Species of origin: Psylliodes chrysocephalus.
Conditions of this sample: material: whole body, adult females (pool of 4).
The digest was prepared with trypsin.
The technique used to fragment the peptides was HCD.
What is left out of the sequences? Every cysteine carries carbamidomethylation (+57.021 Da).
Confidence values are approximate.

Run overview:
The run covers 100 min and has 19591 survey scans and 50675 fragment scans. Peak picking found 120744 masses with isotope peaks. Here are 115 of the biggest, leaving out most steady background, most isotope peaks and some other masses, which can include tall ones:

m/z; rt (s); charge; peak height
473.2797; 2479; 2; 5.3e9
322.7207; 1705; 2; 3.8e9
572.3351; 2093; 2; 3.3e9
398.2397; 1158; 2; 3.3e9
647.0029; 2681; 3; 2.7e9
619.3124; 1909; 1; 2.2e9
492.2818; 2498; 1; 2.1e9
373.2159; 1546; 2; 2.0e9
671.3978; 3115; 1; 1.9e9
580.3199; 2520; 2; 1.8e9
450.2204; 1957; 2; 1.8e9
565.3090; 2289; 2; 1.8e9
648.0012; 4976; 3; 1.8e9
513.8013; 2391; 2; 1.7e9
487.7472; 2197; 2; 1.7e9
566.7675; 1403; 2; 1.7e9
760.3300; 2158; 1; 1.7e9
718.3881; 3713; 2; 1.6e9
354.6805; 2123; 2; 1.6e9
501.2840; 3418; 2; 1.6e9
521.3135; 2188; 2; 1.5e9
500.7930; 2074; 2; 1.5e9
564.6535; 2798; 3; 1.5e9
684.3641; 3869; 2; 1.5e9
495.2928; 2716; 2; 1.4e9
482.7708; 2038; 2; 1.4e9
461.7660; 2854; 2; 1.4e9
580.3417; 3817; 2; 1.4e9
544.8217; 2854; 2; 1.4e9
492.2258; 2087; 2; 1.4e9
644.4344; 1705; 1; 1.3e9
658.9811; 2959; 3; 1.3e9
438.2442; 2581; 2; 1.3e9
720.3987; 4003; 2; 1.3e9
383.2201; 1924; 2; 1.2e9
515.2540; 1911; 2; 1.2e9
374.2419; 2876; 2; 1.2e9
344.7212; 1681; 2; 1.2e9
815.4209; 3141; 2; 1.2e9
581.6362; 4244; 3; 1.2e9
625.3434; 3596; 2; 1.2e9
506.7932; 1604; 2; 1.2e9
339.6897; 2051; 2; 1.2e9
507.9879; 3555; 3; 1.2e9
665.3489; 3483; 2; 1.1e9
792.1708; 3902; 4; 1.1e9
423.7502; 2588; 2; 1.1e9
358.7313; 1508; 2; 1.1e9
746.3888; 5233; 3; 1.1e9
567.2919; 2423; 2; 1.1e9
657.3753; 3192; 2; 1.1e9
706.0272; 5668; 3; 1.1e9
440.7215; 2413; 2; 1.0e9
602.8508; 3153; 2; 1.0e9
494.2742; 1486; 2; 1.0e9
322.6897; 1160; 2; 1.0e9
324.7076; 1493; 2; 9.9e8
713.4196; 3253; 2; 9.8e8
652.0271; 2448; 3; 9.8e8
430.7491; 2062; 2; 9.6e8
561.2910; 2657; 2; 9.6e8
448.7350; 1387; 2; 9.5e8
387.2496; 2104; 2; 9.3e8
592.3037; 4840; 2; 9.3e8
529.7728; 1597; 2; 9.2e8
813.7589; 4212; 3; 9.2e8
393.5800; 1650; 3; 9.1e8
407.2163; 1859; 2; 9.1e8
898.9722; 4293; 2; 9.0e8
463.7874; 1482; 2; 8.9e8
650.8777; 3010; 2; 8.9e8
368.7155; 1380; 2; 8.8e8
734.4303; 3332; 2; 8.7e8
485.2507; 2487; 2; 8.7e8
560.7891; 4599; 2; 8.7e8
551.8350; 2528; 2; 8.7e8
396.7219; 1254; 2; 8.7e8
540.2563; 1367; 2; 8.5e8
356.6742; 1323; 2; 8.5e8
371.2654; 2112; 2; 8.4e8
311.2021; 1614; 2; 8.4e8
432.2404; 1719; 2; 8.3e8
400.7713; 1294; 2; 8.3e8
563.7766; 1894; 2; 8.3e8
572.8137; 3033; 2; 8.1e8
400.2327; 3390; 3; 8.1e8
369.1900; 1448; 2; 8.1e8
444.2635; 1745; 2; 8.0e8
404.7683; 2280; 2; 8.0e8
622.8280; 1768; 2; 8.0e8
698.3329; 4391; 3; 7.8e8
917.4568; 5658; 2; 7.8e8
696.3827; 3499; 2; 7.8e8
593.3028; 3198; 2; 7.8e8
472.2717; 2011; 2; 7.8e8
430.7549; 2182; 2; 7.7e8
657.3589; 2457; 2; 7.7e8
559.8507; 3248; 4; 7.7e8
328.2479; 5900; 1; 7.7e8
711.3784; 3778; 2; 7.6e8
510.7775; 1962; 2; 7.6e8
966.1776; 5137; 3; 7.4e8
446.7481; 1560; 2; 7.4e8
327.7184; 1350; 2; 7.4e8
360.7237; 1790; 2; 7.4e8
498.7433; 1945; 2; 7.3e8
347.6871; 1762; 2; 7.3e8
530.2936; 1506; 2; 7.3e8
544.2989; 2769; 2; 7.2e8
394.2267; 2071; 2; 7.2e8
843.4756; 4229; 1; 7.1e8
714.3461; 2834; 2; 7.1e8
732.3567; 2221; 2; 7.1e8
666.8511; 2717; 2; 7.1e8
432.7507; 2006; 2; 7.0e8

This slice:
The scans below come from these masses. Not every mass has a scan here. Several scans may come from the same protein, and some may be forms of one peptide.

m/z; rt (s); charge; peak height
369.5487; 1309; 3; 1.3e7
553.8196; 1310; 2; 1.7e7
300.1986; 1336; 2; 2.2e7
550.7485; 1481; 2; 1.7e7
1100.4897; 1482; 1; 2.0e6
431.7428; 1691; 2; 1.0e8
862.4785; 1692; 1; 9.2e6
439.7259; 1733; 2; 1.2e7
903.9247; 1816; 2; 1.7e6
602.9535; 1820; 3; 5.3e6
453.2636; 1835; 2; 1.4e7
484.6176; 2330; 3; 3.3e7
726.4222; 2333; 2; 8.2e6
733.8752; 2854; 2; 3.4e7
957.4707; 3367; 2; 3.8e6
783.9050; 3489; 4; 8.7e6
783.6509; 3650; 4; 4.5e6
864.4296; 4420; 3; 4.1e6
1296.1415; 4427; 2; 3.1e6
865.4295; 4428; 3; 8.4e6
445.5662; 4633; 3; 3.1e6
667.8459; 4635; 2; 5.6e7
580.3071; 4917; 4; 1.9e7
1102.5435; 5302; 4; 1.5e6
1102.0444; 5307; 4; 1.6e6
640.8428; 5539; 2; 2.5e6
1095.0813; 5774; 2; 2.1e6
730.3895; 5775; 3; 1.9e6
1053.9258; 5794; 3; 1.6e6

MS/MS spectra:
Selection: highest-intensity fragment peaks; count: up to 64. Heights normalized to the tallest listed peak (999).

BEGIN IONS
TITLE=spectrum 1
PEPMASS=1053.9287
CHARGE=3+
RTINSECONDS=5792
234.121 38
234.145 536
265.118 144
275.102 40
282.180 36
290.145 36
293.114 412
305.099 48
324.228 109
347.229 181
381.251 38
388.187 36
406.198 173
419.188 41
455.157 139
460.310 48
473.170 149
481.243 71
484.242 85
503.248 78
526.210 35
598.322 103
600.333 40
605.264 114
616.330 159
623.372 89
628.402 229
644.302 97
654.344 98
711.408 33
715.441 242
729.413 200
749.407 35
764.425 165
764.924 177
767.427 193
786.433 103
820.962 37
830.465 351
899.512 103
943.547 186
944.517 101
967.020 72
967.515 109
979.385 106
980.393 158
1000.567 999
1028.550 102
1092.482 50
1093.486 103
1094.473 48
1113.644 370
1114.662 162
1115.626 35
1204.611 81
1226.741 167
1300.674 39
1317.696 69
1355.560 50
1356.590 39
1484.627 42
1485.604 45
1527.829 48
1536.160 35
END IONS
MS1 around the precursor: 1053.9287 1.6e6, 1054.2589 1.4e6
First choice: EYLPILGLESFSIAATNLLLGLDSPALISK at M+1
Certainty: 98%
From: Aspartate aminotransferase (PSYICH_LOCUS5373, A0A9P0CRM2)
Fragment annotation: 234.145 [y2], 265.118 [a2], 275.102 [b2-18], 282.180 [int(PAL)], 293.114 [b2], 324.228 [int(LPI)], 347.229 [y3], 381.251 [int(PILG)], 388.187 [b3-18], 406.198 [b3], 460.310 [y4], 503.248 [b4], 598.322 [b5-18], 616.330 [b5], 623.372 [int(PILGLE)], 628.402 [y6], 711.408 [b6-18], 715.441 [y7], 729.413 [b6], 786.433 [b7], 830.465 [y8], 899.512 [b8], 943.547 [y9], 1000.567 [y10], 1028.550 [b9], 1113.644 [y11], 1226.741 [y12]

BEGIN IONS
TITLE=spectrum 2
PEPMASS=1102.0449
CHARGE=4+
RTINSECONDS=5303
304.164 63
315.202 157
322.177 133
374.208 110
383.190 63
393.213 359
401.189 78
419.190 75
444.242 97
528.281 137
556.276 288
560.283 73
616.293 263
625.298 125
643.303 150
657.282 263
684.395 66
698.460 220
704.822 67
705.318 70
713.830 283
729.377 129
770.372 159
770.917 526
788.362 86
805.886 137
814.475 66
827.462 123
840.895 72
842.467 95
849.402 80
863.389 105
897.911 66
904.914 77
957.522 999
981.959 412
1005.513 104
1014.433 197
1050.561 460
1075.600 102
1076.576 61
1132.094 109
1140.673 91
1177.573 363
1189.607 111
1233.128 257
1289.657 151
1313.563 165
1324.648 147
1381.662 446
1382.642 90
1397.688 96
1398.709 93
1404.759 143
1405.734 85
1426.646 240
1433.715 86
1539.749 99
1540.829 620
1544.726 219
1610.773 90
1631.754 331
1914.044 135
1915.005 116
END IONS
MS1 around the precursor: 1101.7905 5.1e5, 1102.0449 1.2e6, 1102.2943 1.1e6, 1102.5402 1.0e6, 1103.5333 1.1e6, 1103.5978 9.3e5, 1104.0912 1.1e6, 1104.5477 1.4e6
First choice: TSDTGNIHGMPMAILASELSDYWPYLPGMDWQKPIISLR at M+1
Certainty: 90%
From: Arginase (PSYICH_LOCUS5618, A0A9P0G702)
Fragment annotation: 374.208 [int(PYL)], 528.281 [int(PYLPG)], 657.282 [b13^2], 698.460 [y6], 704.822 [b14-18^2], 705.318 [b14-17^2], 713.830 [b14^2], 770.372 [b15^2], 770.917 [y13^2], 805.886 [b16^2], 827.462 [y14^2], 840.895 [b17-17^2], 849.402 [b17^2], 904.914 [b18-18^2], 957.522 [y16^2], 1014.433 [b10], 1050.561 [y17^2], 1132.094 [y18^2], 1140.673 [y9], 1189.607 [y19^2], 1233.128 [y20^2], 1289.657 [y21^2], 1313.563 [b13], 1397.688 [y23^2], 1426.646 [b14], 1539.749 [b15], 1540.829 [y13], 1610.773 [b16], 1914.044 [y16], 1915.005 [y33^2]

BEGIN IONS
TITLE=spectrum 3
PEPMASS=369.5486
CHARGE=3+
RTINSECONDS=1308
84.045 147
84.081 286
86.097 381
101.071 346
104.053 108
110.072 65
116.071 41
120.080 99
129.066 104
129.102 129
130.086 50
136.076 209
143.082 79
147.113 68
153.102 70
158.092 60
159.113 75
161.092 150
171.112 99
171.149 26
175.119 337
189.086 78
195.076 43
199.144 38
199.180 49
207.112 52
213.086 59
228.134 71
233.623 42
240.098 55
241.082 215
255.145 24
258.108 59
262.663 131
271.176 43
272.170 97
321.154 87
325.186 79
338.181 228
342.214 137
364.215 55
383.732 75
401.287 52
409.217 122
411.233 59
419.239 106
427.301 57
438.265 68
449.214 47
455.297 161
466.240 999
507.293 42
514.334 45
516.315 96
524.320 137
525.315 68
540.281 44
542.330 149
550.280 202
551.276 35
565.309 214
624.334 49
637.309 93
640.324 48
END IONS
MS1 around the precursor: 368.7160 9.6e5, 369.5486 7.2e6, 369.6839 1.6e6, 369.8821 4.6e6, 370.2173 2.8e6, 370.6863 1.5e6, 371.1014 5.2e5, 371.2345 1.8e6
First choice: KVNLSVGAYR
Certainty: 99%
From: Aspartate aminotransferase (PSYICH_LOCUS5373, A0A9P0CRM2)
Fragment annotation: 84.081 [imm K-17], 86.097 [imm L/I], 101.071 [int(GA-28)], 129.066 [int(GA)], 136.076 [imm Y], 158.092 [y1-17], 175.119 [y1], 228.134 [int(NL)], 233.623 [y4^2], 262.663 [b5-18^2], 321.154 [y2-17], 325.186 [b3-17], 338.181 [y2], 342.214 [b3], 409.217 [y3], 427.301 [a4], 449.214 [y4-17], 455.297 [b4], 466.240 [y4], 514.334 [a5], 524.320 [b5-18], 542.330 [b5], 565.309 [y5]

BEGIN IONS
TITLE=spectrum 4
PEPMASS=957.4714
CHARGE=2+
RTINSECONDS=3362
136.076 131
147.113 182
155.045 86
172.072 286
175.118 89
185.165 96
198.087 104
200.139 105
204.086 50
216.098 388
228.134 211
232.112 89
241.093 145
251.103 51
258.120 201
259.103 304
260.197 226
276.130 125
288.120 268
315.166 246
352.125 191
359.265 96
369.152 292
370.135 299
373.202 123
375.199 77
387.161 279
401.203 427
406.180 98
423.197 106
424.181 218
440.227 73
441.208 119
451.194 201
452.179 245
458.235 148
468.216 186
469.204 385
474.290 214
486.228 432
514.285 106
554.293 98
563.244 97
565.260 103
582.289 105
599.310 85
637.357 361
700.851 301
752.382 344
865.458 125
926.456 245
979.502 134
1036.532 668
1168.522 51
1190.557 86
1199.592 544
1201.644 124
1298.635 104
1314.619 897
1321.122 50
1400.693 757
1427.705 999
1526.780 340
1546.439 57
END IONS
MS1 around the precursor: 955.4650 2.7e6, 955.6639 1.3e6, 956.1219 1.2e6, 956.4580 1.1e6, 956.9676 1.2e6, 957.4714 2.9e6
First choice: GNSQVIDYGNIDYDVIK at M+1
Certainty: 99%
From: Arginase (PSYICH_LOCUS5618, A0A9P0G702)
Fragment annotation: 136.076 [imm Y], 147.113 [y1], 155.045 [b2-17], 172.072 [b2], 198.087 [int(SQ-18)], 200.139 [int(QV-28)], 216.098 [int(SQ)], 228.134 [int(QV)], 241.093 [b3-18], 259.103 [b3], 260.197 [y2], 315.166 [int(SQV)], 359.265 [y3], 369.152 [b4-18], 370.135 [b4-17], 387.161 [b4], 458.235 [a5], 468.216 [b5-18], 469.204 [b5-17], 474.290 [y4], 486.228 [b5], 582.289 [b6-17], 599.310 [b6], 637.357 [y5], 752.382 [y6], 865.458 [y7], 979.502 [y8], 1036.532 [y9], 1199.592 [y10], 1314.619 [y11], 1427.705 [y12], 1526.780 [y13]

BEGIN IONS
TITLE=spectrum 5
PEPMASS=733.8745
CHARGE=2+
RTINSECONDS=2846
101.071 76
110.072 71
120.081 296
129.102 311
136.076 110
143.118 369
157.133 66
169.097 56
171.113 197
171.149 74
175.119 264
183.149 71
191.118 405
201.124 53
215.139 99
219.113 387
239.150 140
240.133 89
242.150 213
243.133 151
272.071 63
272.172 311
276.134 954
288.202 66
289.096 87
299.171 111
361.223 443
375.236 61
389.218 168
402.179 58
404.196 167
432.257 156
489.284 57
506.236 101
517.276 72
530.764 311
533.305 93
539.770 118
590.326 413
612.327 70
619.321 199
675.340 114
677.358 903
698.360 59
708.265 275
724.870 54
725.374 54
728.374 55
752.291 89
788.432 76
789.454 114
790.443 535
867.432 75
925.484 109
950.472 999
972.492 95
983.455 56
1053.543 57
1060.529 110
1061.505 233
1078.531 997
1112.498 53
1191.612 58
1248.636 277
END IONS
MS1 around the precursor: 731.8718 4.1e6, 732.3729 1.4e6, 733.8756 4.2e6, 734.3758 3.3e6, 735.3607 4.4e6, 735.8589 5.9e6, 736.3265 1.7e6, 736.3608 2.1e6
First choice: AFGIQCLSGTGSLR
Certainty: 99%
From: Aspartate aminotransferase (PSYICH_LOCUS5373, A0A9P0CRM2)
Fragment annotation: 101.071 [imm Q], 120.081 [imm F], 143.118 [int(GI-28)], 171.113 [int(GI)], 175.119 [y1], 191.118 [a2], 201.124 [int(LS)], 219.113 [b2], 242.150 [int(IQ)], 276.134 [b3], 288.202 [y2], 289.096 [int(QC)], 299.171 [int(GIQ)], 361.223 [a4], 375.236 [y3], 389.218 [b4], 402.179 [int(IQC)], 432.257 [y4], 489.284 [a5], 517.276 [b5], 530.764 [y10-18^2], 533.305 [y5], 539.770 [y10^2], 590.326 [y6], 677.358 [y7], 698.360 [y13^2], 724.870 [p-18^2], 725.374 [p-18^2 isotope], 790.443 [y8], 950.472 [y9], 1060.529 [y10-18], 1061.505 [y10-17], 1078.531 [y10], 1191.612 [y11], 1248.636 [y12]

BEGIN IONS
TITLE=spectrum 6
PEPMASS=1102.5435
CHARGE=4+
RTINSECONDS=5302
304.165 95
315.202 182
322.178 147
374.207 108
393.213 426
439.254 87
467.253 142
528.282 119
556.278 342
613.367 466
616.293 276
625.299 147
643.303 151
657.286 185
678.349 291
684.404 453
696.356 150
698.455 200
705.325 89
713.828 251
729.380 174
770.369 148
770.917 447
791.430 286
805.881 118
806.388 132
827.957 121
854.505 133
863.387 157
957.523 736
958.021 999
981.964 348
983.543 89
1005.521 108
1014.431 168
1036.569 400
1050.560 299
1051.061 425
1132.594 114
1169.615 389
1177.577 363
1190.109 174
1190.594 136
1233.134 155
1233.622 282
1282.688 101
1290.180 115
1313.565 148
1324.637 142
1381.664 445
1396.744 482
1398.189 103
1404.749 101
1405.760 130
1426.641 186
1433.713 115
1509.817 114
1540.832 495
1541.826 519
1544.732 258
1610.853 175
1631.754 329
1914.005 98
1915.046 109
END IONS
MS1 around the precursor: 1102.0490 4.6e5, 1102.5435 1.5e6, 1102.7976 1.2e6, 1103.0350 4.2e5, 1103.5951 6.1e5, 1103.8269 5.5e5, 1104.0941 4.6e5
First choice: TSDTGNIHGMPMAILASELSDYWPYLPGMDWQKPIISLR at M+3
Certainty: 85%
Other contenders: TSDTGNIHGMPMAILASELSDYWPYLPGMDWQ[Deamidated]KPIISLR at M+2 (confidence 5%)
From: Arginase (PSYICH_LOCUS5618, A0A9P0G702)
Fragment annotation (first sequence): 374.207 [int(PYL)], 528.282 [int(PYLPG)], 657.286 [b13^2], 698.455 [y6], 713.828 [b14^2], 770.369 [b15^2], 770.917 [y13^2], 805.881 [b16^2], 806.388 [b16^2 isotope], 957.523 [y16^2], 958.021 [y16^2 isotope], 1014.431 [b10], 1050.560 [y17^2], 1051.061 [y17^2 isotope], 1233.134 [y20^2], 1313.565 [b13], 1426.641 [b14], 1540.832 [y13], 1541.826 [y13 isotope]

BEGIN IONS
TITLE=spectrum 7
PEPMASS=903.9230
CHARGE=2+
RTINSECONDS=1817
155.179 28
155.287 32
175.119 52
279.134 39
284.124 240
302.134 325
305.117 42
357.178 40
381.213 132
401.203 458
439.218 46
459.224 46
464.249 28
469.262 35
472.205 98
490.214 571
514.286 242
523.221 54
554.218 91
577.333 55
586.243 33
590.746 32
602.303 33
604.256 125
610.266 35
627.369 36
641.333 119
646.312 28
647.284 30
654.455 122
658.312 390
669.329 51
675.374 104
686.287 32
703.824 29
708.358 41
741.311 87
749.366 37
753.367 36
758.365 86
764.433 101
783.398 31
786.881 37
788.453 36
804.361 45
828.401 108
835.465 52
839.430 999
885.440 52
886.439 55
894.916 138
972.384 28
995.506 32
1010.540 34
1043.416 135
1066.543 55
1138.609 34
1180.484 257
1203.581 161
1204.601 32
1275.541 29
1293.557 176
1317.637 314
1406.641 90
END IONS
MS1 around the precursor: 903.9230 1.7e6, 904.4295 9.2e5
First choice: DSVVILHACAHNPTGTD
Certainty: 99%
From: Aspartate aminotransferase (PSYICH_LOCUS5373, A0A9P0CRM2)
Fragment annotation: 284.124 [b3-18], 302.134 [b3], 357.178 [int(PTGT)], 401.203 [b4], 472.205 [y5-18], 490.214 [y5], 514.286 [b5], 586.243 [y6-18], 590.746 [y11^2], 602.303 [b11^2], 604.256 [y6], 627.369 [b6], 647.284 [y12^2], 703.824 [y13^2], 741.311 [y7], 749.366 [b14-18^2], 753.367 [y14^2], 758.365 [b14^2], 764.433 [b7], 786.881 [b15^2], 828.401 [b16-18^2], 835.465 [b8], 894.916 [p-18^2], 972.384 [y9], 995.506 [b9], 1043.416 [y10], 1066.543 [b10], 1180.484 [y11], 1203.581 [b11], 1275.541 [y12-18], 1293.557 [y12], 1317.637 [b12], 1406.641 [y13]

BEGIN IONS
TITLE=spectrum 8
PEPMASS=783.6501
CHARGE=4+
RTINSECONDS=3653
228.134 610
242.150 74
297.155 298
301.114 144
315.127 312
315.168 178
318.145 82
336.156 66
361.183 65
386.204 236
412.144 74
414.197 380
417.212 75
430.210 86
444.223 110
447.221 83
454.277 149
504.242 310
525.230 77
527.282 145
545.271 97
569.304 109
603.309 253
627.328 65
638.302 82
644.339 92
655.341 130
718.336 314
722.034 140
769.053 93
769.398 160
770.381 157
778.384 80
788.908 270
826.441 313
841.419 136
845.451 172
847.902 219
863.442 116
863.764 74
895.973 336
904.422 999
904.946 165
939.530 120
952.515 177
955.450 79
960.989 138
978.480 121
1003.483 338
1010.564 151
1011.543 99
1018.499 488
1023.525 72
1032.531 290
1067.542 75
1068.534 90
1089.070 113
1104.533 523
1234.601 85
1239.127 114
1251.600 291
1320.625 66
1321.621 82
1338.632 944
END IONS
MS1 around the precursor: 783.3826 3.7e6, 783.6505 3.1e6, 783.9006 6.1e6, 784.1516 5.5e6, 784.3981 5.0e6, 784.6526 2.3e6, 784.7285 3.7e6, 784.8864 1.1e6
First choice: AENVLQN[Deamidated]GQICLTLGGDHSIAIGTVDAHVK
Certainty: 95%
From: Arginase (PSYICH_LOCUS5618, A0A9P0G702)
Fragment annotation: 228.134 [int(LGG)], 242.150 [int(AIG)], 301.114 [int(QN[Deamidated]G)], 315.127 [b3], 386.204 [a4], 414.197 [b4], 454.277 [y4], 527.282 [b5], 569.304 [y5], 655.341 [b6], 788.908 [y16^2], 826.441 [y8], 845.451 [y17^2], 895.973 [y18^2], 939.530 [y9], 952.515 [y19^2], 955.450 [b9], 1010.564 [y10], 1023.525 [y20-18^2], 1032.531 [y20^2], 1068.534 [b10], 1089.070 [y21^2], 1239.127 [y24^2]

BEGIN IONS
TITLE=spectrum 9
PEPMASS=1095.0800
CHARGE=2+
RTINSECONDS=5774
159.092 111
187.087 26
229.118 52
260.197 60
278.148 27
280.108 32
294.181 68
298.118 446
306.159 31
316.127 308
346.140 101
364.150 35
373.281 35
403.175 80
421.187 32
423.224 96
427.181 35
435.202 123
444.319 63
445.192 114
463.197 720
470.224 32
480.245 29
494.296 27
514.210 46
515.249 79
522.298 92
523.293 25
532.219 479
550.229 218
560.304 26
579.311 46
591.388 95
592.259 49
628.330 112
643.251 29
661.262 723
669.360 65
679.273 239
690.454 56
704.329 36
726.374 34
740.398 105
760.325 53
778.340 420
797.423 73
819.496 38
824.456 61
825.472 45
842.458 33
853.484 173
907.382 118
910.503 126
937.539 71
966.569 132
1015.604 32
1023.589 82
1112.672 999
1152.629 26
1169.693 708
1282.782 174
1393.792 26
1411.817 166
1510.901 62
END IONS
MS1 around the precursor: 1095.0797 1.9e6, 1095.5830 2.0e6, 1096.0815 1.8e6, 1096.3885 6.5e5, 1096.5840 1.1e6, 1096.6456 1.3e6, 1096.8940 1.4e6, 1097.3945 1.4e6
First choice: [Acetyl]-SWFSEVELGPPVEVFALIK
Certainty: 99%
From: Aspartate aminotransferase (PSYICH_LOCUS5373, A0A9P0CRM2)
Fragment annotation: 159.092 [imm W], 229.118 [int(EV)], 260.197 [y2], 294.181 [int(PPV)], 298.118 [b2-18], 316.127 [b2], 346.140 [int(FSE-18)], 364.150 [int(FSE)], 373.281 [y3], 403.175 [int(WFS-18)], 421.187 [int(WFS)], 423.224 [int(PPVE)], 435.202 [a3], 444.319 [y4], 445.192 [b3-18], 463.197 [b3], 532.219 [b4-18], 550.229 [b4], 591.388 [y5], 661.262 [b5-18], 669.360 [int(PPVEVF)], 679.273 [b5], 690.454 [y6], 760.325 [b6-18], 778.340 [b6], 819.496 [y7], 907.382 [b7], 1112.672 [y10], 1169.693 [y11], 1282.782 [y12], 1411.817 [y13], 1510.901 [y14]

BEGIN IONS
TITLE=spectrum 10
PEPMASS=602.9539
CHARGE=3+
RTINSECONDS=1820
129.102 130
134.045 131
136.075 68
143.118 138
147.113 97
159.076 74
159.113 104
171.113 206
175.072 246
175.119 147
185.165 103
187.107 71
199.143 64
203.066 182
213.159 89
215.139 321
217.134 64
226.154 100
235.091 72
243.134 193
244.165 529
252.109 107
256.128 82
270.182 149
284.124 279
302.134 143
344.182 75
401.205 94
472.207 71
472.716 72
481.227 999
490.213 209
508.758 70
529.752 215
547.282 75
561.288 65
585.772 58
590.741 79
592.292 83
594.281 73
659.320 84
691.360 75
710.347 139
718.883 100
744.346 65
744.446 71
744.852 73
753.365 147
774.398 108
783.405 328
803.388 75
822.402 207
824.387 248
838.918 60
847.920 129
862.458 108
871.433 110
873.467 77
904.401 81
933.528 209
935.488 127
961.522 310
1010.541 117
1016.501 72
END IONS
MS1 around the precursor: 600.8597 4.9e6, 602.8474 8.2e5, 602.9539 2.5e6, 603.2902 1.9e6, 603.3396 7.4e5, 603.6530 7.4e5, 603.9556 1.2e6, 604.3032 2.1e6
The same neutral mass as scan 7, in a different charge state and at about the same time. The peaks in common include scan 7's b3, b4, y5, y11^2 and y14^2.
First choice: DSVVILHACAHNPTGTD
Certainty: 90%
From: Aspartate aminotransferase (PSYICH_LOCUS5373, A0A9P0CRM2)
Fragment annotation: 134.045 [y1], 175.072 [a2], 203.066 [b2], 235.091 [y2], 256.128 [int(PTG)], 284.124 [b3-18], 302.134 [b3], 401.205 [b4], 472.207 [y5-18], 490.213 [y5], 590.741 [y11^2], 659.320 [b12^2], 744.346 [y14-18^2], 744.852 [y14-17^2], 753.365 [y14^2]

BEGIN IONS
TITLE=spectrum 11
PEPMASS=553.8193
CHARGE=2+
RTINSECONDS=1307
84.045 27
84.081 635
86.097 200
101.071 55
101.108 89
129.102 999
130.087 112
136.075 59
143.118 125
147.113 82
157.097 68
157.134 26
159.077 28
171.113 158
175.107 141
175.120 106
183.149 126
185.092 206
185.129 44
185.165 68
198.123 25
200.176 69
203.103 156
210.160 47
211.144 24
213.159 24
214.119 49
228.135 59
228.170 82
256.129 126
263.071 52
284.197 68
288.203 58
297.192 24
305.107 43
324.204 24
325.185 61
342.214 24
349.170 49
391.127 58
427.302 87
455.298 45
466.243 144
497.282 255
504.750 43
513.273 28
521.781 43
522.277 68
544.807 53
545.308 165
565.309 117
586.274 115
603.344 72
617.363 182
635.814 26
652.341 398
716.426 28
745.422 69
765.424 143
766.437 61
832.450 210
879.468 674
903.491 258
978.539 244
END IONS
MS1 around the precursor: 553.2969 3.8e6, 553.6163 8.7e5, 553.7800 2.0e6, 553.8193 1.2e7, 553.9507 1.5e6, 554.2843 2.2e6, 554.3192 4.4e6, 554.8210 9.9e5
The same neutral mass as scan 3, at another charge and at about the same time. Shared peaks include scan 3's b3, b4, y1, y4 and y5.
First choice: KVNLSVGAYR
Certainty: 99%
From: Aspartate aminotransferase (PSYICH_LOCUS5373, A0A9P0CRM2)
Fragment annotation: 84.081 [imm K-17], 86.097 [imm L/I], 101.108 [a1], 136.075 [imm Y], 175.120 [y1], 200.176 [a2], 210.160 [b2-18], 211.144 [b2-17], 228.135 [int(VGA)], 228.170 [b2], 324.204 [b3-18], 325.185 [b3-17], 342.214 [b3], 427.302 [a4], 455.298 [b4], 466.243 [y4], 545.308 [p-17^2], 565.309 [y5], 652.341 [y6], 765.424 [y7], 879.468 [y8], 978.539 [y9]

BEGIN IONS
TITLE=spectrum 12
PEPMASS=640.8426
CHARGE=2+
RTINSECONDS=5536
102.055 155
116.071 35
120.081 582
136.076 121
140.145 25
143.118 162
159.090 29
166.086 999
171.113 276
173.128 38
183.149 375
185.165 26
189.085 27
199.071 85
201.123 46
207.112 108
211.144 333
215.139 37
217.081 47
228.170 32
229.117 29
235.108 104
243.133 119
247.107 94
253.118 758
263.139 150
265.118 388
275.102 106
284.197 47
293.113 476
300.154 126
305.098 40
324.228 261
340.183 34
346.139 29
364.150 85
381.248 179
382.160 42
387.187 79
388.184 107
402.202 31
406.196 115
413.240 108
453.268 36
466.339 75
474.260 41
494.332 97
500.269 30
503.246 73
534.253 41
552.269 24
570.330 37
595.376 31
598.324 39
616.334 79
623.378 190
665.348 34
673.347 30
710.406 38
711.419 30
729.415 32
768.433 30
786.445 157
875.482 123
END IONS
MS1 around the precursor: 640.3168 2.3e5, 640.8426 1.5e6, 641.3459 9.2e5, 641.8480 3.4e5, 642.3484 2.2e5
First choice: EYLPILGLESF
Certainty: 99%
From: Aspartate aminotransferase (PSYICH_LOCUS5373, A0A9P0CRM2)
Fragment annotation: 102.055 [a1], 120.081 [imm F], 136.076 [imm Y], 143.118 [int(LG-28)], 166.086 [y1], 171.113 [int(LG)], 183.149 [int(LP-28)], 189.085 [int(ES-28)], 199.071 [int(ES-18)], 211.144 [int(LP)], 215.139 [int(LE-28)], 217.081 [int(ES)], 235.108 [y2-18], 243.133 [int(LE)], 253.118 [y2], 265.118 [a2], 275.102 [b2-18], 284.197 [int(ILG)], 293.113 [b2], 300.154 [int(GLE)], 324.228 [int(LPI)], 364.150 [y3-18], 381.248 [int(PILG)], 382.160 [y3], 387.187 [int(GLES)], 388.184 [b3-18], 406.196 [b3], 413.240 [int(LGLE)], 494.332 [int(PILGL)], 503.246 [b4], 534.253 [y5-18], 552.269 [y5], 598.324 [b5-18], 616.334 [b5], 623.378 [int(PILGLE)], 665.348 [y6], 729.415 [b6], 768.433 [b7-18], 786.445 [b7], 875.482 [y8]

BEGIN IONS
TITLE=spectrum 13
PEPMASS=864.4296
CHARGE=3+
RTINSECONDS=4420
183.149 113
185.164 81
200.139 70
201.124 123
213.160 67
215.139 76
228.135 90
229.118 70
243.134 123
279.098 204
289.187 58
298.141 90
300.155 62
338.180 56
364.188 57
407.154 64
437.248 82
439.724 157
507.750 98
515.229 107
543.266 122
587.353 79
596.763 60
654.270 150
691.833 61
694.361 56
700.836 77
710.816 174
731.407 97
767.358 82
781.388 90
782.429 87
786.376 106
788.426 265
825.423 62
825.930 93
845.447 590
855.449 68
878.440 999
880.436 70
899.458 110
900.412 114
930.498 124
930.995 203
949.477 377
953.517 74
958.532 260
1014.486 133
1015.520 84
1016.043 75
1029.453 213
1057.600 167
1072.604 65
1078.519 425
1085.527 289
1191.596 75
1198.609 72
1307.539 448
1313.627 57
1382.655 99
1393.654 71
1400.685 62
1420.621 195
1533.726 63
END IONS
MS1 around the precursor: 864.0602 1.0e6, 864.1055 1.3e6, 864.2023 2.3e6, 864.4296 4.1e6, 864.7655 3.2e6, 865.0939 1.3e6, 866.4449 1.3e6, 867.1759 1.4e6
First choice: SIHVSFDIDALDSLEAPSTMTSVR
Certainty: 99%
From: Arginase (PSYICH_LOCUS5618, A0A9P0G702)
Fragment annotation: 201.124 [b2], 215.139 [int(LE-28)], 229.118 [int(DI)], 243.134 [int(LE)], 298.141 [int(EAP)], 300.155 [int(IDA)], 338.180 [b3], 437.248 [b4], 439.724 [y8^2], 507.750 [b9^2], 543.266 [b10^2], 691.833 [b13-18^2], 694.361 [y6], 700.836 [b13^2], 781.388 [y7], 786.376 [b7], 878.440 [y8], 899.458 [b8], 949.477 [y9], 1014.486 [b9], 1078.519 [y10], 1085.527 [b10], 1191.596 [y11], 1198.609 [b11], 1313.627 [b12], 1382.655 [b13-18], 1393.654 [y13], 1400.685 [b13]

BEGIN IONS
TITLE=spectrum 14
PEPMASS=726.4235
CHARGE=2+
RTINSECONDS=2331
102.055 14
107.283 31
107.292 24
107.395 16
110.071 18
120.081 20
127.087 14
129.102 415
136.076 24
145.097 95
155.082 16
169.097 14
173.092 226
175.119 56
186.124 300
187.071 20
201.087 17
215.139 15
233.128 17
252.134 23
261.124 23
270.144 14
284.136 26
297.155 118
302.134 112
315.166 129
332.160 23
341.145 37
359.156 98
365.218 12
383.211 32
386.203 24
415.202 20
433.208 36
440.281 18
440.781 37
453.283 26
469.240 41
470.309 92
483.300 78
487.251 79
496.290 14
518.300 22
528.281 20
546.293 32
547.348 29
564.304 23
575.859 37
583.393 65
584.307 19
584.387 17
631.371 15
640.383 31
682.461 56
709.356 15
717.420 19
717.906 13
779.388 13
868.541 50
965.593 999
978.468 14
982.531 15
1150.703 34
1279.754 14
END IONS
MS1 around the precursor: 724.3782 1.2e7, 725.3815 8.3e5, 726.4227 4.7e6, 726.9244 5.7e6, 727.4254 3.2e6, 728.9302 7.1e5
First choice: TAEGKPWVLPVVR
Certainty: 99%
From: Aspartate aminotransferase (PSYICH_LOCUS5373, A0A9P0CRM2)
Fragment annotation: 102.055 [imm E], 145.097 [a2], 155.082 [b2-18], 173.092 [b2], 175.119 [y1], 186.124 [int(GK)], 187.071 [int(EG)], 201.087 [int(AE)], 297.155 [int(EGK-18)], 302.134 [b3], 315.166 [int(EGK)], 341.145 [b4-18], 359.156 [b4], 383.211 [int(PWV)], 386.203 [int(AEGK)], 453.283 [y4-17], 469.240 [b5-18], 470.309 [y4], 483.300 [y8^2], 487.251 [b5], 496.290 [int(PWVL)], 547.348 [y9^2], 575.859 [y10^2], 583.393 [y5], 584.307 [b6], 631.371 [y11-18^2], 640.383 [y11^2], 682.461 [y6], 717.420 [p-18^2], 717.906 [p-17^2], 868.541 [y7], 965.593 [y8], 982.531 [b9], 1150.703 [y10], 1279.754 [y11]

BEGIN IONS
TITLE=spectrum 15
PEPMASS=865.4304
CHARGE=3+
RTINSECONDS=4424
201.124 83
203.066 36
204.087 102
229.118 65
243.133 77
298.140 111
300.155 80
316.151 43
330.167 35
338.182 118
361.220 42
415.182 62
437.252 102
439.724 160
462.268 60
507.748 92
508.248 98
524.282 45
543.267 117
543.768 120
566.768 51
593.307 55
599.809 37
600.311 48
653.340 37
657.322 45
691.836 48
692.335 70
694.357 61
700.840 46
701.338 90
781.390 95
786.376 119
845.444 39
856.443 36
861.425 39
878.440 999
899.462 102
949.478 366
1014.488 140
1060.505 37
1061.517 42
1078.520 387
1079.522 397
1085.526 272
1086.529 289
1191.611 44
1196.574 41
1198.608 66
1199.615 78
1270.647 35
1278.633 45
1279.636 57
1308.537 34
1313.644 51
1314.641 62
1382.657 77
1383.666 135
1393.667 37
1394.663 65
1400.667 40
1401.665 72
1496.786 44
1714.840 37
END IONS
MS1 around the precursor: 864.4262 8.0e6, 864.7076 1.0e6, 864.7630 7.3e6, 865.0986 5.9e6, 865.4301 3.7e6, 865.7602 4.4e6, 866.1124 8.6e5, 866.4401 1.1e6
First choice: SIHVSFDIDALDSLEAPSTMTSVR at M+3
Certainty: 99%
From: Arginase (PSYICH_LOCUS5618, A0A9P0G702)
Fragment annotation: 201.124 [b2], 203.066 [int(DS)], 229.118 [int(DI)], 243.133 [int(LE)], 298.140 [int(EAP)], 300.155 [int(IDA)], 316.151 [int(LDS)], 330.167 [int(SLE)], 338.182 [b3], 361.220 [y3], 415.182 [int(DIDA)], 437.252 [b4], 439.724 [y8^2], 462.268 [y4], 507.748 [b9^2], 508.248 [b9^2 isotope], 524.282 [b5], 543.267 [b10^2], 543.768 [b10^2 isotope], 593.307 [y5], 599.809 [b11^2], 600.311 [b11^2 isotope], 653.340 [b6-18], 657.322 [b12^2], 691.836 [b13-18^2], 692.335 [b13-18^2 isotope], 694.357 [y6], 700.840 [b13^2], 701.338 [b13^2 isotope], 781.390 [y7], 786.376 [b7], 878.440 [y8], 899.462 [b8], 949.478 [y9], 1014.488 [b9], 1060.505 [y10-18], 1061.517 [y10-18 isotope], 1078.520 [y10], 1079.522 [y10 isotope], 1085.526 [b10], 1086.529 [b10 isotope], 1191.611 [y11], 1198.608 [b11], 1199.615 [b11 isotope], 1278.633 [y12], 1279.636 [y12 isotope], 1313.644 [b12], 1314.641 [b12 isotope], 1382.657 [b13-18], 1383.666 [b13-18 isotope], 1393.667 [y13], 1394.663 [y13 isotope], 1400.667 [b13], 1401.665 [b13 isotope]

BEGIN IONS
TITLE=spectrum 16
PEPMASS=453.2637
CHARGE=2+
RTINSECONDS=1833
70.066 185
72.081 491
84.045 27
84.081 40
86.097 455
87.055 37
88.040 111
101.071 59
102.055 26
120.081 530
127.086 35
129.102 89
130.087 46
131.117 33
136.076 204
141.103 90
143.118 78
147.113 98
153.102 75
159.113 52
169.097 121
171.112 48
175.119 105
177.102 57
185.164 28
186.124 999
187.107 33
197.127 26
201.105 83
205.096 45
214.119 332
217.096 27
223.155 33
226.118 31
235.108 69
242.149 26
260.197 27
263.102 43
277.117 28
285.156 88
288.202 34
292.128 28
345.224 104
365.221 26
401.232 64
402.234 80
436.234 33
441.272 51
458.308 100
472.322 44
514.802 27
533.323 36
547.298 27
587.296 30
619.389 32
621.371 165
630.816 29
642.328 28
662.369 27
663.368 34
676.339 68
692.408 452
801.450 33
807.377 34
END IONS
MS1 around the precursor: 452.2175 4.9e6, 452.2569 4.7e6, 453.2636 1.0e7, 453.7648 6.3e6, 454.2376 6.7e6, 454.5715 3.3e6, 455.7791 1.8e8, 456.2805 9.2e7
First choice: NVAYIGLR
Certainty: 99%
From: Arginase (PSYICH_LOCUS5618, A0A9P0G702)
Fragment annotation: 72.081 [imm V], 86.097 [imm L/I], 87.055 [a1], 136.076 [imm Y], 143.118 [int(VA-28)], 171.112 [int(VA)], 175.119 [y1], 186.124 [a2], 214.119 [b2], 235.108 [int(AY)], 285.156 [b3], 288.202 [y2], 345.224 [y3], 458.308 [y4], 621.371 [y5], 692.408 [y6]

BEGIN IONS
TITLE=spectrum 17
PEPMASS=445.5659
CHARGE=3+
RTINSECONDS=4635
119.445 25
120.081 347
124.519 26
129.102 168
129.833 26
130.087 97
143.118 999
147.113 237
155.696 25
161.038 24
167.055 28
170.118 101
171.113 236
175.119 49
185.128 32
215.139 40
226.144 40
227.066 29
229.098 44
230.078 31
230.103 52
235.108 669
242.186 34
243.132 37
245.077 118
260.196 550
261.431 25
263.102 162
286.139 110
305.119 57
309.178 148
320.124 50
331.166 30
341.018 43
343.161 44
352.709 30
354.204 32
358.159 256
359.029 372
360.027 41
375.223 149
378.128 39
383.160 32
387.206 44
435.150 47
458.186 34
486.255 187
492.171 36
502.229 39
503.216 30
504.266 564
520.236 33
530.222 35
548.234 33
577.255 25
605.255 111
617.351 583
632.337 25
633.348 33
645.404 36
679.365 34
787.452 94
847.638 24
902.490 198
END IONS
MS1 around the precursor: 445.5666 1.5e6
First choice: GLDFDGLIEDLK
Certainty: 99%
From: Aspartate aminotransferase (PSYICH_LOCUS5373, A0A9P0CRM2)
Fragment annotation: 120.081 [imm F], 129.102 [y1-18], 130.087 [y1-17], 143.118 [a2], 147.113 [y1], 171.113 [b2], 215.139 [int(IE-28)], 227.066 [int(ED-18)], 235.108 [int(DF-28)], 242.186 [y2-18], 243.132 [int(IE)], 245.077 [int(ED)], 260.196 [y2], 263.102 [int(DF)], 286.139 [b3], 309.178 [y5^2], 320.124 [int(FDG)], 358.159 [int(IED)], 375.223 [y3], 378.128 [int(DFD)], 435.150 [int(DFDG)], 486.255 [y4-18], 504.266 [y4], 520.236 [a5], 530.222 [b5-18], 548.234 [b5], 605.255 [b6], 617.351 [y5], 787.452 [y7], 902.490 [y8]

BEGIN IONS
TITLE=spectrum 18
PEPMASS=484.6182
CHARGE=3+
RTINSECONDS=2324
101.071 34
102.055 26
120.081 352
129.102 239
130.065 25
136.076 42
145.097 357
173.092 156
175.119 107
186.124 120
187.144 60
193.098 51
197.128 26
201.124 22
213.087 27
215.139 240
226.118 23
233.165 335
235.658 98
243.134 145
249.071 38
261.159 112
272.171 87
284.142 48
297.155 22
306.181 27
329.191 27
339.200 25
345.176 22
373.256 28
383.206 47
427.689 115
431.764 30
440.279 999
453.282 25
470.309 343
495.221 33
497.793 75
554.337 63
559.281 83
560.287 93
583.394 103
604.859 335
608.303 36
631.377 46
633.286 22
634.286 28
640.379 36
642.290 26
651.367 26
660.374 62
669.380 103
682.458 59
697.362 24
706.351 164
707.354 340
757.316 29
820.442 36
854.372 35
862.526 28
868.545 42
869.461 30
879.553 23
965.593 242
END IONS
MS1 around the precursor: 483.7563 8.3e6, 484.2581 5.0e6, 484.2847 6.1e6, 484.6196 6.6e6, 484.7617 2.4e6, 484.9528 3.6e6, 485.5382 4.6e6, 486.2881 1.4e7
Same neutral mass as scan 14, at another charge and at about the same time. Recurring here: scan 14's b2, y1, y4, y5, y6, y7, y8 and y11^2.
First choice: TAEGKPWVLPVVR
Certainty: 99%
From: Aspartate aminotransferase (PSYICH_LOCUS5373, A0A9P0CRM2)
Fragment annotation: 102.055 [imm E], 145.097 [a2], 173.092 [b2], 175.119 [y1], 235.658 [y4^2], 284.142 [b6-17^2], 373.256 [y3], 383.206 [int(PWV)], 453.282 [y4-17], 470.309 [y4], 583.394 [y5], 631.377 [y11-18^2], 640.379 [y11^2], 682.458 [y6], 868.545 [y7], 965.593 [y8]

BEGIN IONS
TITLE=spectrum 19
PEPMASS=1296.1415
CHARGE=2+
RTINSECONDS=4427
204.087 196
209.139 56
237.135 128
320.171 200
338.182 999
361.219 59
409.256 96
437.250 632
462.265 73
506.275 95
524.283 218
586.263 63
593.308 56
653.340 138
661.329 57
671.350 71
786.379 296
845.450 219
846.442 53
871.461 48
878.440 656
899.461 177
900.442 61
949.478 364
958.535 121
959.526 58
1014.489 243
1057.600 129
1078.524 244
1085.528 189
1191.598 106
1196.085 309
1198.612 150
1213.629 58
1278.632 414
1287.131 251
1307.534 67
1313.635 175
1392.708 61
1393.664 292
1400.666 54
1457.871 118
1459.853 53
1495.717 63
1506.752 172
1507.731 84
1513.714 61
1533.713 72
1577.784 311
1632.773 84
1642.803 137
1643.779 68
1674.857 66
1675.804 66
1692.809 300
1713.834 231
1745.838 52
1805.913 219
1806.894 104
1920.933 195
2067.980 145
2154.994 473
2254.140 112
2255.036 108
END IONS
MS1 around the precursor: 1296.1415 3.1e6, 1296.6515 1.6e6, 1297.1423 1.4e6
Same neutral mass as scan 13, in a different charge state and at about the same time. Recurring here: that scan's b11, b12, b13, y8, y9, y10, y11 and y13.
First choice: SIHVSFDIDALDSLEAPSTMTSVR
Certainty: 99%
From: Arginase (PSYICH_LOCUS5618, A0A9P0G702)
Fragment annotation: 209.139 [int(HV-28)], 237.135 [int(HV)], 320.171 [b3-18], 338.182 [b3], 361.219 [y3], 409.256 [a4], 437.250 [b4], 462.265 [y4], 506.275 [b5-18], 524.283 [b5], 593.308 [y5], 653.340 [b6-18], 671.350 [b6], 786.379 [b7], 878.440 [y8], 899.461 [b8], 949.478 [y9], 1014.489 [b9], 1078.524 [y10], 1085.528 [b10], 1191.598 [y11], 1196.085 [y22^2], 1198.612 [b11], 1278.632 [y12], 1287.131 [p-18^2], 1313.635 [b12], 1393.664 [y13], 1400.666 [b13], 1506.752 [y14], 1577.784 [y15], 1642.803 [b15], 1675.804 [y16-17], 1692.809 [y16], 1713.834 [b16], 1805.913 [y17], 1920.933 [y18], 2067.980 [y19]

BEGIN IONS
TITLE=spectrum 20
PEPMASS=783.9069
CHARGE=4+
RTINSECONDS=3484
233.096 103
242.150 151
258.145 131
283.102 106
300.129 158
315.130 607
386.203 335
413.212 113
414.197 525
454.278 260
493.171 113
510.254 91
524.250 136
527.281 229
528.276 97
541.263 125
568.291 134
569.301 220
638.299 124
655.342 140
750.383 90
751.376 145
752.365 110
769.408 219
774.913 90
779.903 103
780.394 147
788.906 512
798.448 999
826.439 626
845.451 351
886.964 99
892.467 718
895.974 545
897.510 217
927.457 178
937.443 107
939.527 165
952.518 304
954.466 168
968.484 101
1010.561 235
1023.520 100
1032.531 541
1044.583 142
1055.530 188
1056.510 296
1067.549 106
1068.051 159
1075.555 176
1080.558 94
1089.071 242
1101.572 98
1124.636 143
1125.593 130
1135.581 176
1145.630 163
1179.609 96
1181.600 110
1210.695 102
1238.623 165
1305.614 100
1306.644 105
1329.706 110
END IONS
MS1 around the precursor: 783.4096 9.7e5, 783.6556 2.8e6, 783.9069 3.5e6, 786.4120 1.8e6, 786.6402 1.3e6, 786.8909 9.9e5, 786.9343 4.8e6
First choice: AENVLQNGQICLTLGGDHSIAIGTVDAHVK at M+2
Certainty: 99%
From: Arginase (PSYICH_LOCUS5618, A0A9P0G702)
Fragment annotation: 242.150 [int(LQ)], 258.145 [int(GTV)], 300.129 [int(QNG)], 315.130 [b3], 386.203 [a4], 413.212 [int(LQNG)], 414.197 [b4], 454.278 [y4], 510.254 [b5-17], 527.281 [b5], 569.301 [y5], 655.342 [b6], 751.376 [b7-18], 752.365 [b7-17], 769.408 [y7], 779.903 [y16-18^2], 780.394 [y16-17^2], 788.906 [y16^2], 826.439 [y8], 845.451 [y17^2], 886.964 [y18-18^2], 895.974 [y18^2], 937.443 [b9-17], 939.527 [y9], 952.518 [y19^2], 954.466 [b9], 1010.561 [y10], 1023.520 [y20-18^2], 1032.531 [y20^2], 1067.549 [b10], 1080.558 [y21-17^2], 1089.071 [y21^2], 1181.600 [b23^2], 1210.695 [y12], 1238.623 [y24^2]

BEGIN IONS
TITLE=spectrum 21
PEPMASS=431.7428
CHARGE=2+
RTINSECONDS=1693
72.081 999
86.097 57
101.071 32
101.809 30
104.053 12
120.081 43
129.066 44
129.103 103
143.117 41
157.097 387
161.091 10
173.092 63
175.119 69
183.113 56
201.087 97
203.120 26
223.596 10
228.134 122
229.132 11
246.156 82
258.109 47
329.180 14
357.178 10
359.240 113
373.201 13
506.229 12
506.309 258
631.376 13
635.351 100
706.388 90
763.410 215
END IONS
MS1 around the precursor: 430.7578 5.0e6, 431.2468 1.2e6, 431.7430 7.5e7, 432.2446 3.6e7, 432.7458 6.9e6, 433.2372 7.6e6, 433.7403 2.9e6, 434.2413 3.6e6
First choice: VGAEFLAR
Certainty: 99%
From: Aspartate aminotransferase (PSYICH_LOCUS5373, A0A9P0CRM2)
Fragment annotation: 72.081 [imm V], 86.097 [imm L/I], 101.071 [int(GA-28)], 120.081 [imm F], 129.066 [int(GA)], 129.103 [a2], 157.097 [b2], 173.092 [int(AE-28)], 175.119 [y1], 201.087 [int(AE)], 228.134 [b3], 229.132 [y2-17], 246.156 [y2], 258.109 [int(GAE)], 329.180 [a4], 357.178 [b4], 359.240 [y3], 373.201 [y7-18^2], 506.309 [y4], 635.351 [y5], 706.388 [y6], 763.410 [y7]

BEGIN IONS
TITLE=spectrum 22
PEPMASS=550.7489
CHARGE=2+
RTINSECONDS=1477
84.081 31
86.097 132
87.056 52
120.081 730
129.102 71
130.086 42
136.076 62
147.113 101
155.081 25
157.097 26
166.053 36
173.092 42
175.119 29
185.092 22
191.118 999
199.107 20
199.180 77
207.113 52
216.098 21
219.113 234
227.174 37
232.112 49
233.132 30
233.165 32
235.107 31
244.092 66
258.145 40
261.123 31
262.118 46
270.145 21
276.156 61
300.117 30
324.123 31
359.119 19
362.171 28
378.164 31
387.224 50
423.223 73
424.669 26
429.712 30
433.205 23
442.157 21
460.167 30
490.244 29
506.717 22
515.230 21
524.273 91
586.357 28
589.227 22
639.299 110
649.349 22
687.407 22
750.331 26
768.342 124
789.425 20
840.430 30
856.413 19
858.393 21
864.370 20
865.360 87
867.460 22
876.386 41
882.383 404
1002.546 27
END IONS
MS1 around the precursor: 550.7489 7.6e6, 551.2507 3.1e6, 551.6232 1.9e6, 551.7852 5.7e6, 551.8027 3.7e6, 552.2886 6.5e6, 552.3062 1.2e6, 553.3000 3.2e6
First choice: AFNEDTFEK
Certainty: 99%
From: Aspartate aminotransferase (PSYICH_LOCUS5373, A0A9P0CRM2)
Fragment annotation: 84.081 [imm K-17], 87.056 [imm N], 120.081 [imm F], 129.102 [y1-18], 130.086 [y1-17], 147.113 [y1], 191.118 [a2], 216.098 [int(NE-28)], 219.113 [b2], 244.092 [int(NE)], 258.145 [y2-18], 262.118 [int(FN)], 276.156 [y2], 359.119 [int(NED)], 378.164 [int(TFE)], 423.223 [y3], 460.167 [int(NEDT)], 506.717 [y8-17^2], 515.230 [y8^2], 524.273 [y4], 639.299 [y5], 750.331 [y6-18], 768.342 [y6], 864.370 [y7-18], 865.360 [y7-17], 882.383 [y7]

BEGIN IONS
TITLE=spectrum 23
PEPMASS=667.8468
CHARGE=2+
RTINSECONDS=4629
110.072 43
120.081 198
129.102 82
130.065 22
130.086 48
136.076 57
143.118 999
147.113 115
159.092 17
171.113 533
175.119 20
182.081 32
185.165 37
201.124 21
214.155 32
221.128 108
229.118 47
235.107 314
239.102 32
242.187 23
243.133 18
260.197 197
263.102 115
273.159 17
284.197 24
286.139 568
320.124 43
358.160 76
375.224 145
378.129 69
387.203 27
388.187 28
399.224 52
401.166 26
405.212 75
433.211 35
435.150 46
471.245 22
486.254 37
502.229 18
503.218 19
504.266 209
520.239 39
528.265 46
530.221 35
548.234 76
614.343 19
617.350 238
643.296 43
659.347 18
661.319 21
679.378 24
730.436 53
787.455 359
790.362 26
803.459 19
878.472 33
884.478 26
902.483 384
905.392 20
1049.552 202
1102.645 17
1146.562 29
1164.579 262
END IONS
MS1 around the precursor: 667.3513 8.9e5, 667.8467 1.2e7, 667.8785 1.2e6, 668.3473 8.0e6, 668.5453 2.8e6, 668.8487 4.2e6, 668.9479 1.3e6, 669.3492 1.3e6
Same neutral mass as scan 17, in a different charge state and at about the same time. Recurring here: that scan's b5, y1, y2, y3, y4, y5, y7 and y8.
First choice: GLDFDGLIEDLK
Certainty: 99%
From: Aspartate aminotransferase (PSYICH_LOCUS5373, A0A9P0CRM2)
Fragment annotation: 120.081 [imm F], 129.102 [y1-18], 130.086 [y1-17], 143.118 [a2], 147.113 [y1], 171.113 [b2], 201.124 [int(LD-28)], 229.118 [int(LD)], 235.107 [int(DF-28)], 242.187 [y2-18], 243.133 [int(IE)], 260.197 [y2], 263.102 [int(DF)], 284.197 [int(GLI)], 286.139 [b3], 320.124 [int(FDG)], 358.160 [int(IED)], 375.224 [y3], 378.129 [int(DFD)], 399.224 [int(DGLI)], 405.212 [a4], 433.211 [b4], 435.150 [int(DFDG)], 471.245 [int(LIED)], 486.254 [y4-18], 504.266 [y4], 520.239 [a5], 530.221 [b5-18], 548.234 [b5], 617.350 [y5], 730.436 [y6], 787.455 [y7], 884.478 [y8-18], 902.483 [y8], 1049.552 [y9], 1146.562 [y10-18], 1164.579 [y10]

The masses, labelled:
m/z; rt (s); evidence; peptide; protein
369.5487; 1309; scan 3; KVNLSVGAYR; Aspartate aminotransferase (A0A9P0CRM2)
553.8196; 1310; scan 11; KVNLSVGAYR; Aspartate aminotransferase (A0A9P0CRM2)
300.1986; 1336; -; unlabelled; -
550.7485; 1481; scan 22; AFNEDTFEK; Aspartate aminotransferase (A0A9P0CRM2)
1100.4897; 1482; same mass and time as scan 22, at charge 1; AFNEDTFEK; Aspartate aminotransferase (A0A9P0CRM2)
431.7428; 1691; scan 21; VGAEFLAR; Aspartate aminotransferase (A0A9P0CRM2)
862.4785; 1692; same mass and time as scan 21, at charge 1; VGAEFLAR; Aspartate aminotransferase (A0A9P0CRM2)
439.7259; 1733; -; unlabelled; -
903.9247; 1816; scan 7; DSVVILHACAHNPTGTD; Aspartate aminotransferase (A0A9P0CRM2)
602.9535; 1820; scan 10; DSVVILHACAHNPTGTD; Aspartate aminotransferase (A0A9P0CRM2)
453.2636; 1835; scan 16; NVAYIGLR; Arginase (A0A9P0G702)
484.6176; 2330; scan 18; TAEGKPWVLPVVR; Aspartate aminotransferase (A0A9P0CRM2)
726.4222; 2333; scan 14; TAEGKPWVLPVVR; Aspartate aminotransferase (A0A9P0CRM2)
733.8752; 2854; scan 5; AFGIQCLSGTGSLR; Aspartate aminotransferase (A0A9P0CRM2)
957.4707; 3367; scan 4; GNSQVIDYGNIDYDVIK at M+1; Arginase (A0A9P0G702)
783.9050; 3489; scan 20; AENVLQNGQICLTLGGDHSIAIGTVDAHVK at M+2; Arginase (A0A9P0G702)
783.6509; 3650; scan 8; AENVLQN[Deamidated]GQICLTLGGDHSIAIGTVDAHVK; Arginase (A0A9P0G702)
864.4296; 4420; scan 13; SIHVSFDIDALDSLEAPSTMTSVR; Arginase (A0A9P0G702)
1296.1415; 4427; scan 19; SIHVSFDIDALDSLEAPSTMTSVR; Arginase (A0A9P0G702)
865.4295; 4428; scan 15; SIHVSFDIDALDSLEAPSTMTSVR at M+3; Arginase (A0A9P0G702)
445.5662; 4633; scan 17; GLDFDGLIEDLK; Aspartate aminotransferase (A0A9P0CRM2)
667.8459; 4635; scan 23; GLDFDGLIEDLK; Aspartate aminotransferase (A0A9P0CRM2)
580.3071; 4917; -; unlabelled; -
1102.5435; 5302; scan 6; TSDTGNIHGMPMAILASELSDYWPYLPGMDWQKPIISLR at M+3; Arginase (A0A9P0G702)
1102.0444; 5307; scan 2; TSDTGNIHGMPMAILASELSDYWPYLPGMDWQKPIISLR at M+1; Arginase (A0A9P0G702)
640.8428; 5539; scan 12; EYLPILGLESF; Aspartate aminotransferase (A0A9P0CRM2)
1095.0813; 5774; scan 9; [Acetyl]-SWFSEVELGPPVEVFALIK; Aspartate aminotransferase (A0A9P0CRM2)
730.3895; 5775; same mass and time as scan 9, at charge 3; [Acetyl]-SWFSEVELGPPVEVFALIK; Aspartate aminotransferase (A0A9P0CRM2)
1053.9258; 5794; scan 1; EYLPILGLESFSIAATNLLLGLDSPALISK at M+1; Aspartate aminotransferase (A0A9P0CRM2)

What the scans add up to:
- Scans 1, 3, 5, 7, 9, 10, 11, 12, 14, 17, 18, 21, 22 and 23: 10 peptides of Aspartate aminotransferase (PSYICH_LOCUS5373, A0A9P0CRM2). These scans cover residues 2-52, 67-96, 98-119, 160-171 and 176-192 of its 408 residues.
- Scans 2, 4, 6, 8, 13, 15, 16, 19 and 20: 5 peptides of Arginase (PSYICH_LOCUS5618, A0A9P0G702). These scans cover residues 575-591, 616-645, 666-712 and 758-781 of its 862 residues.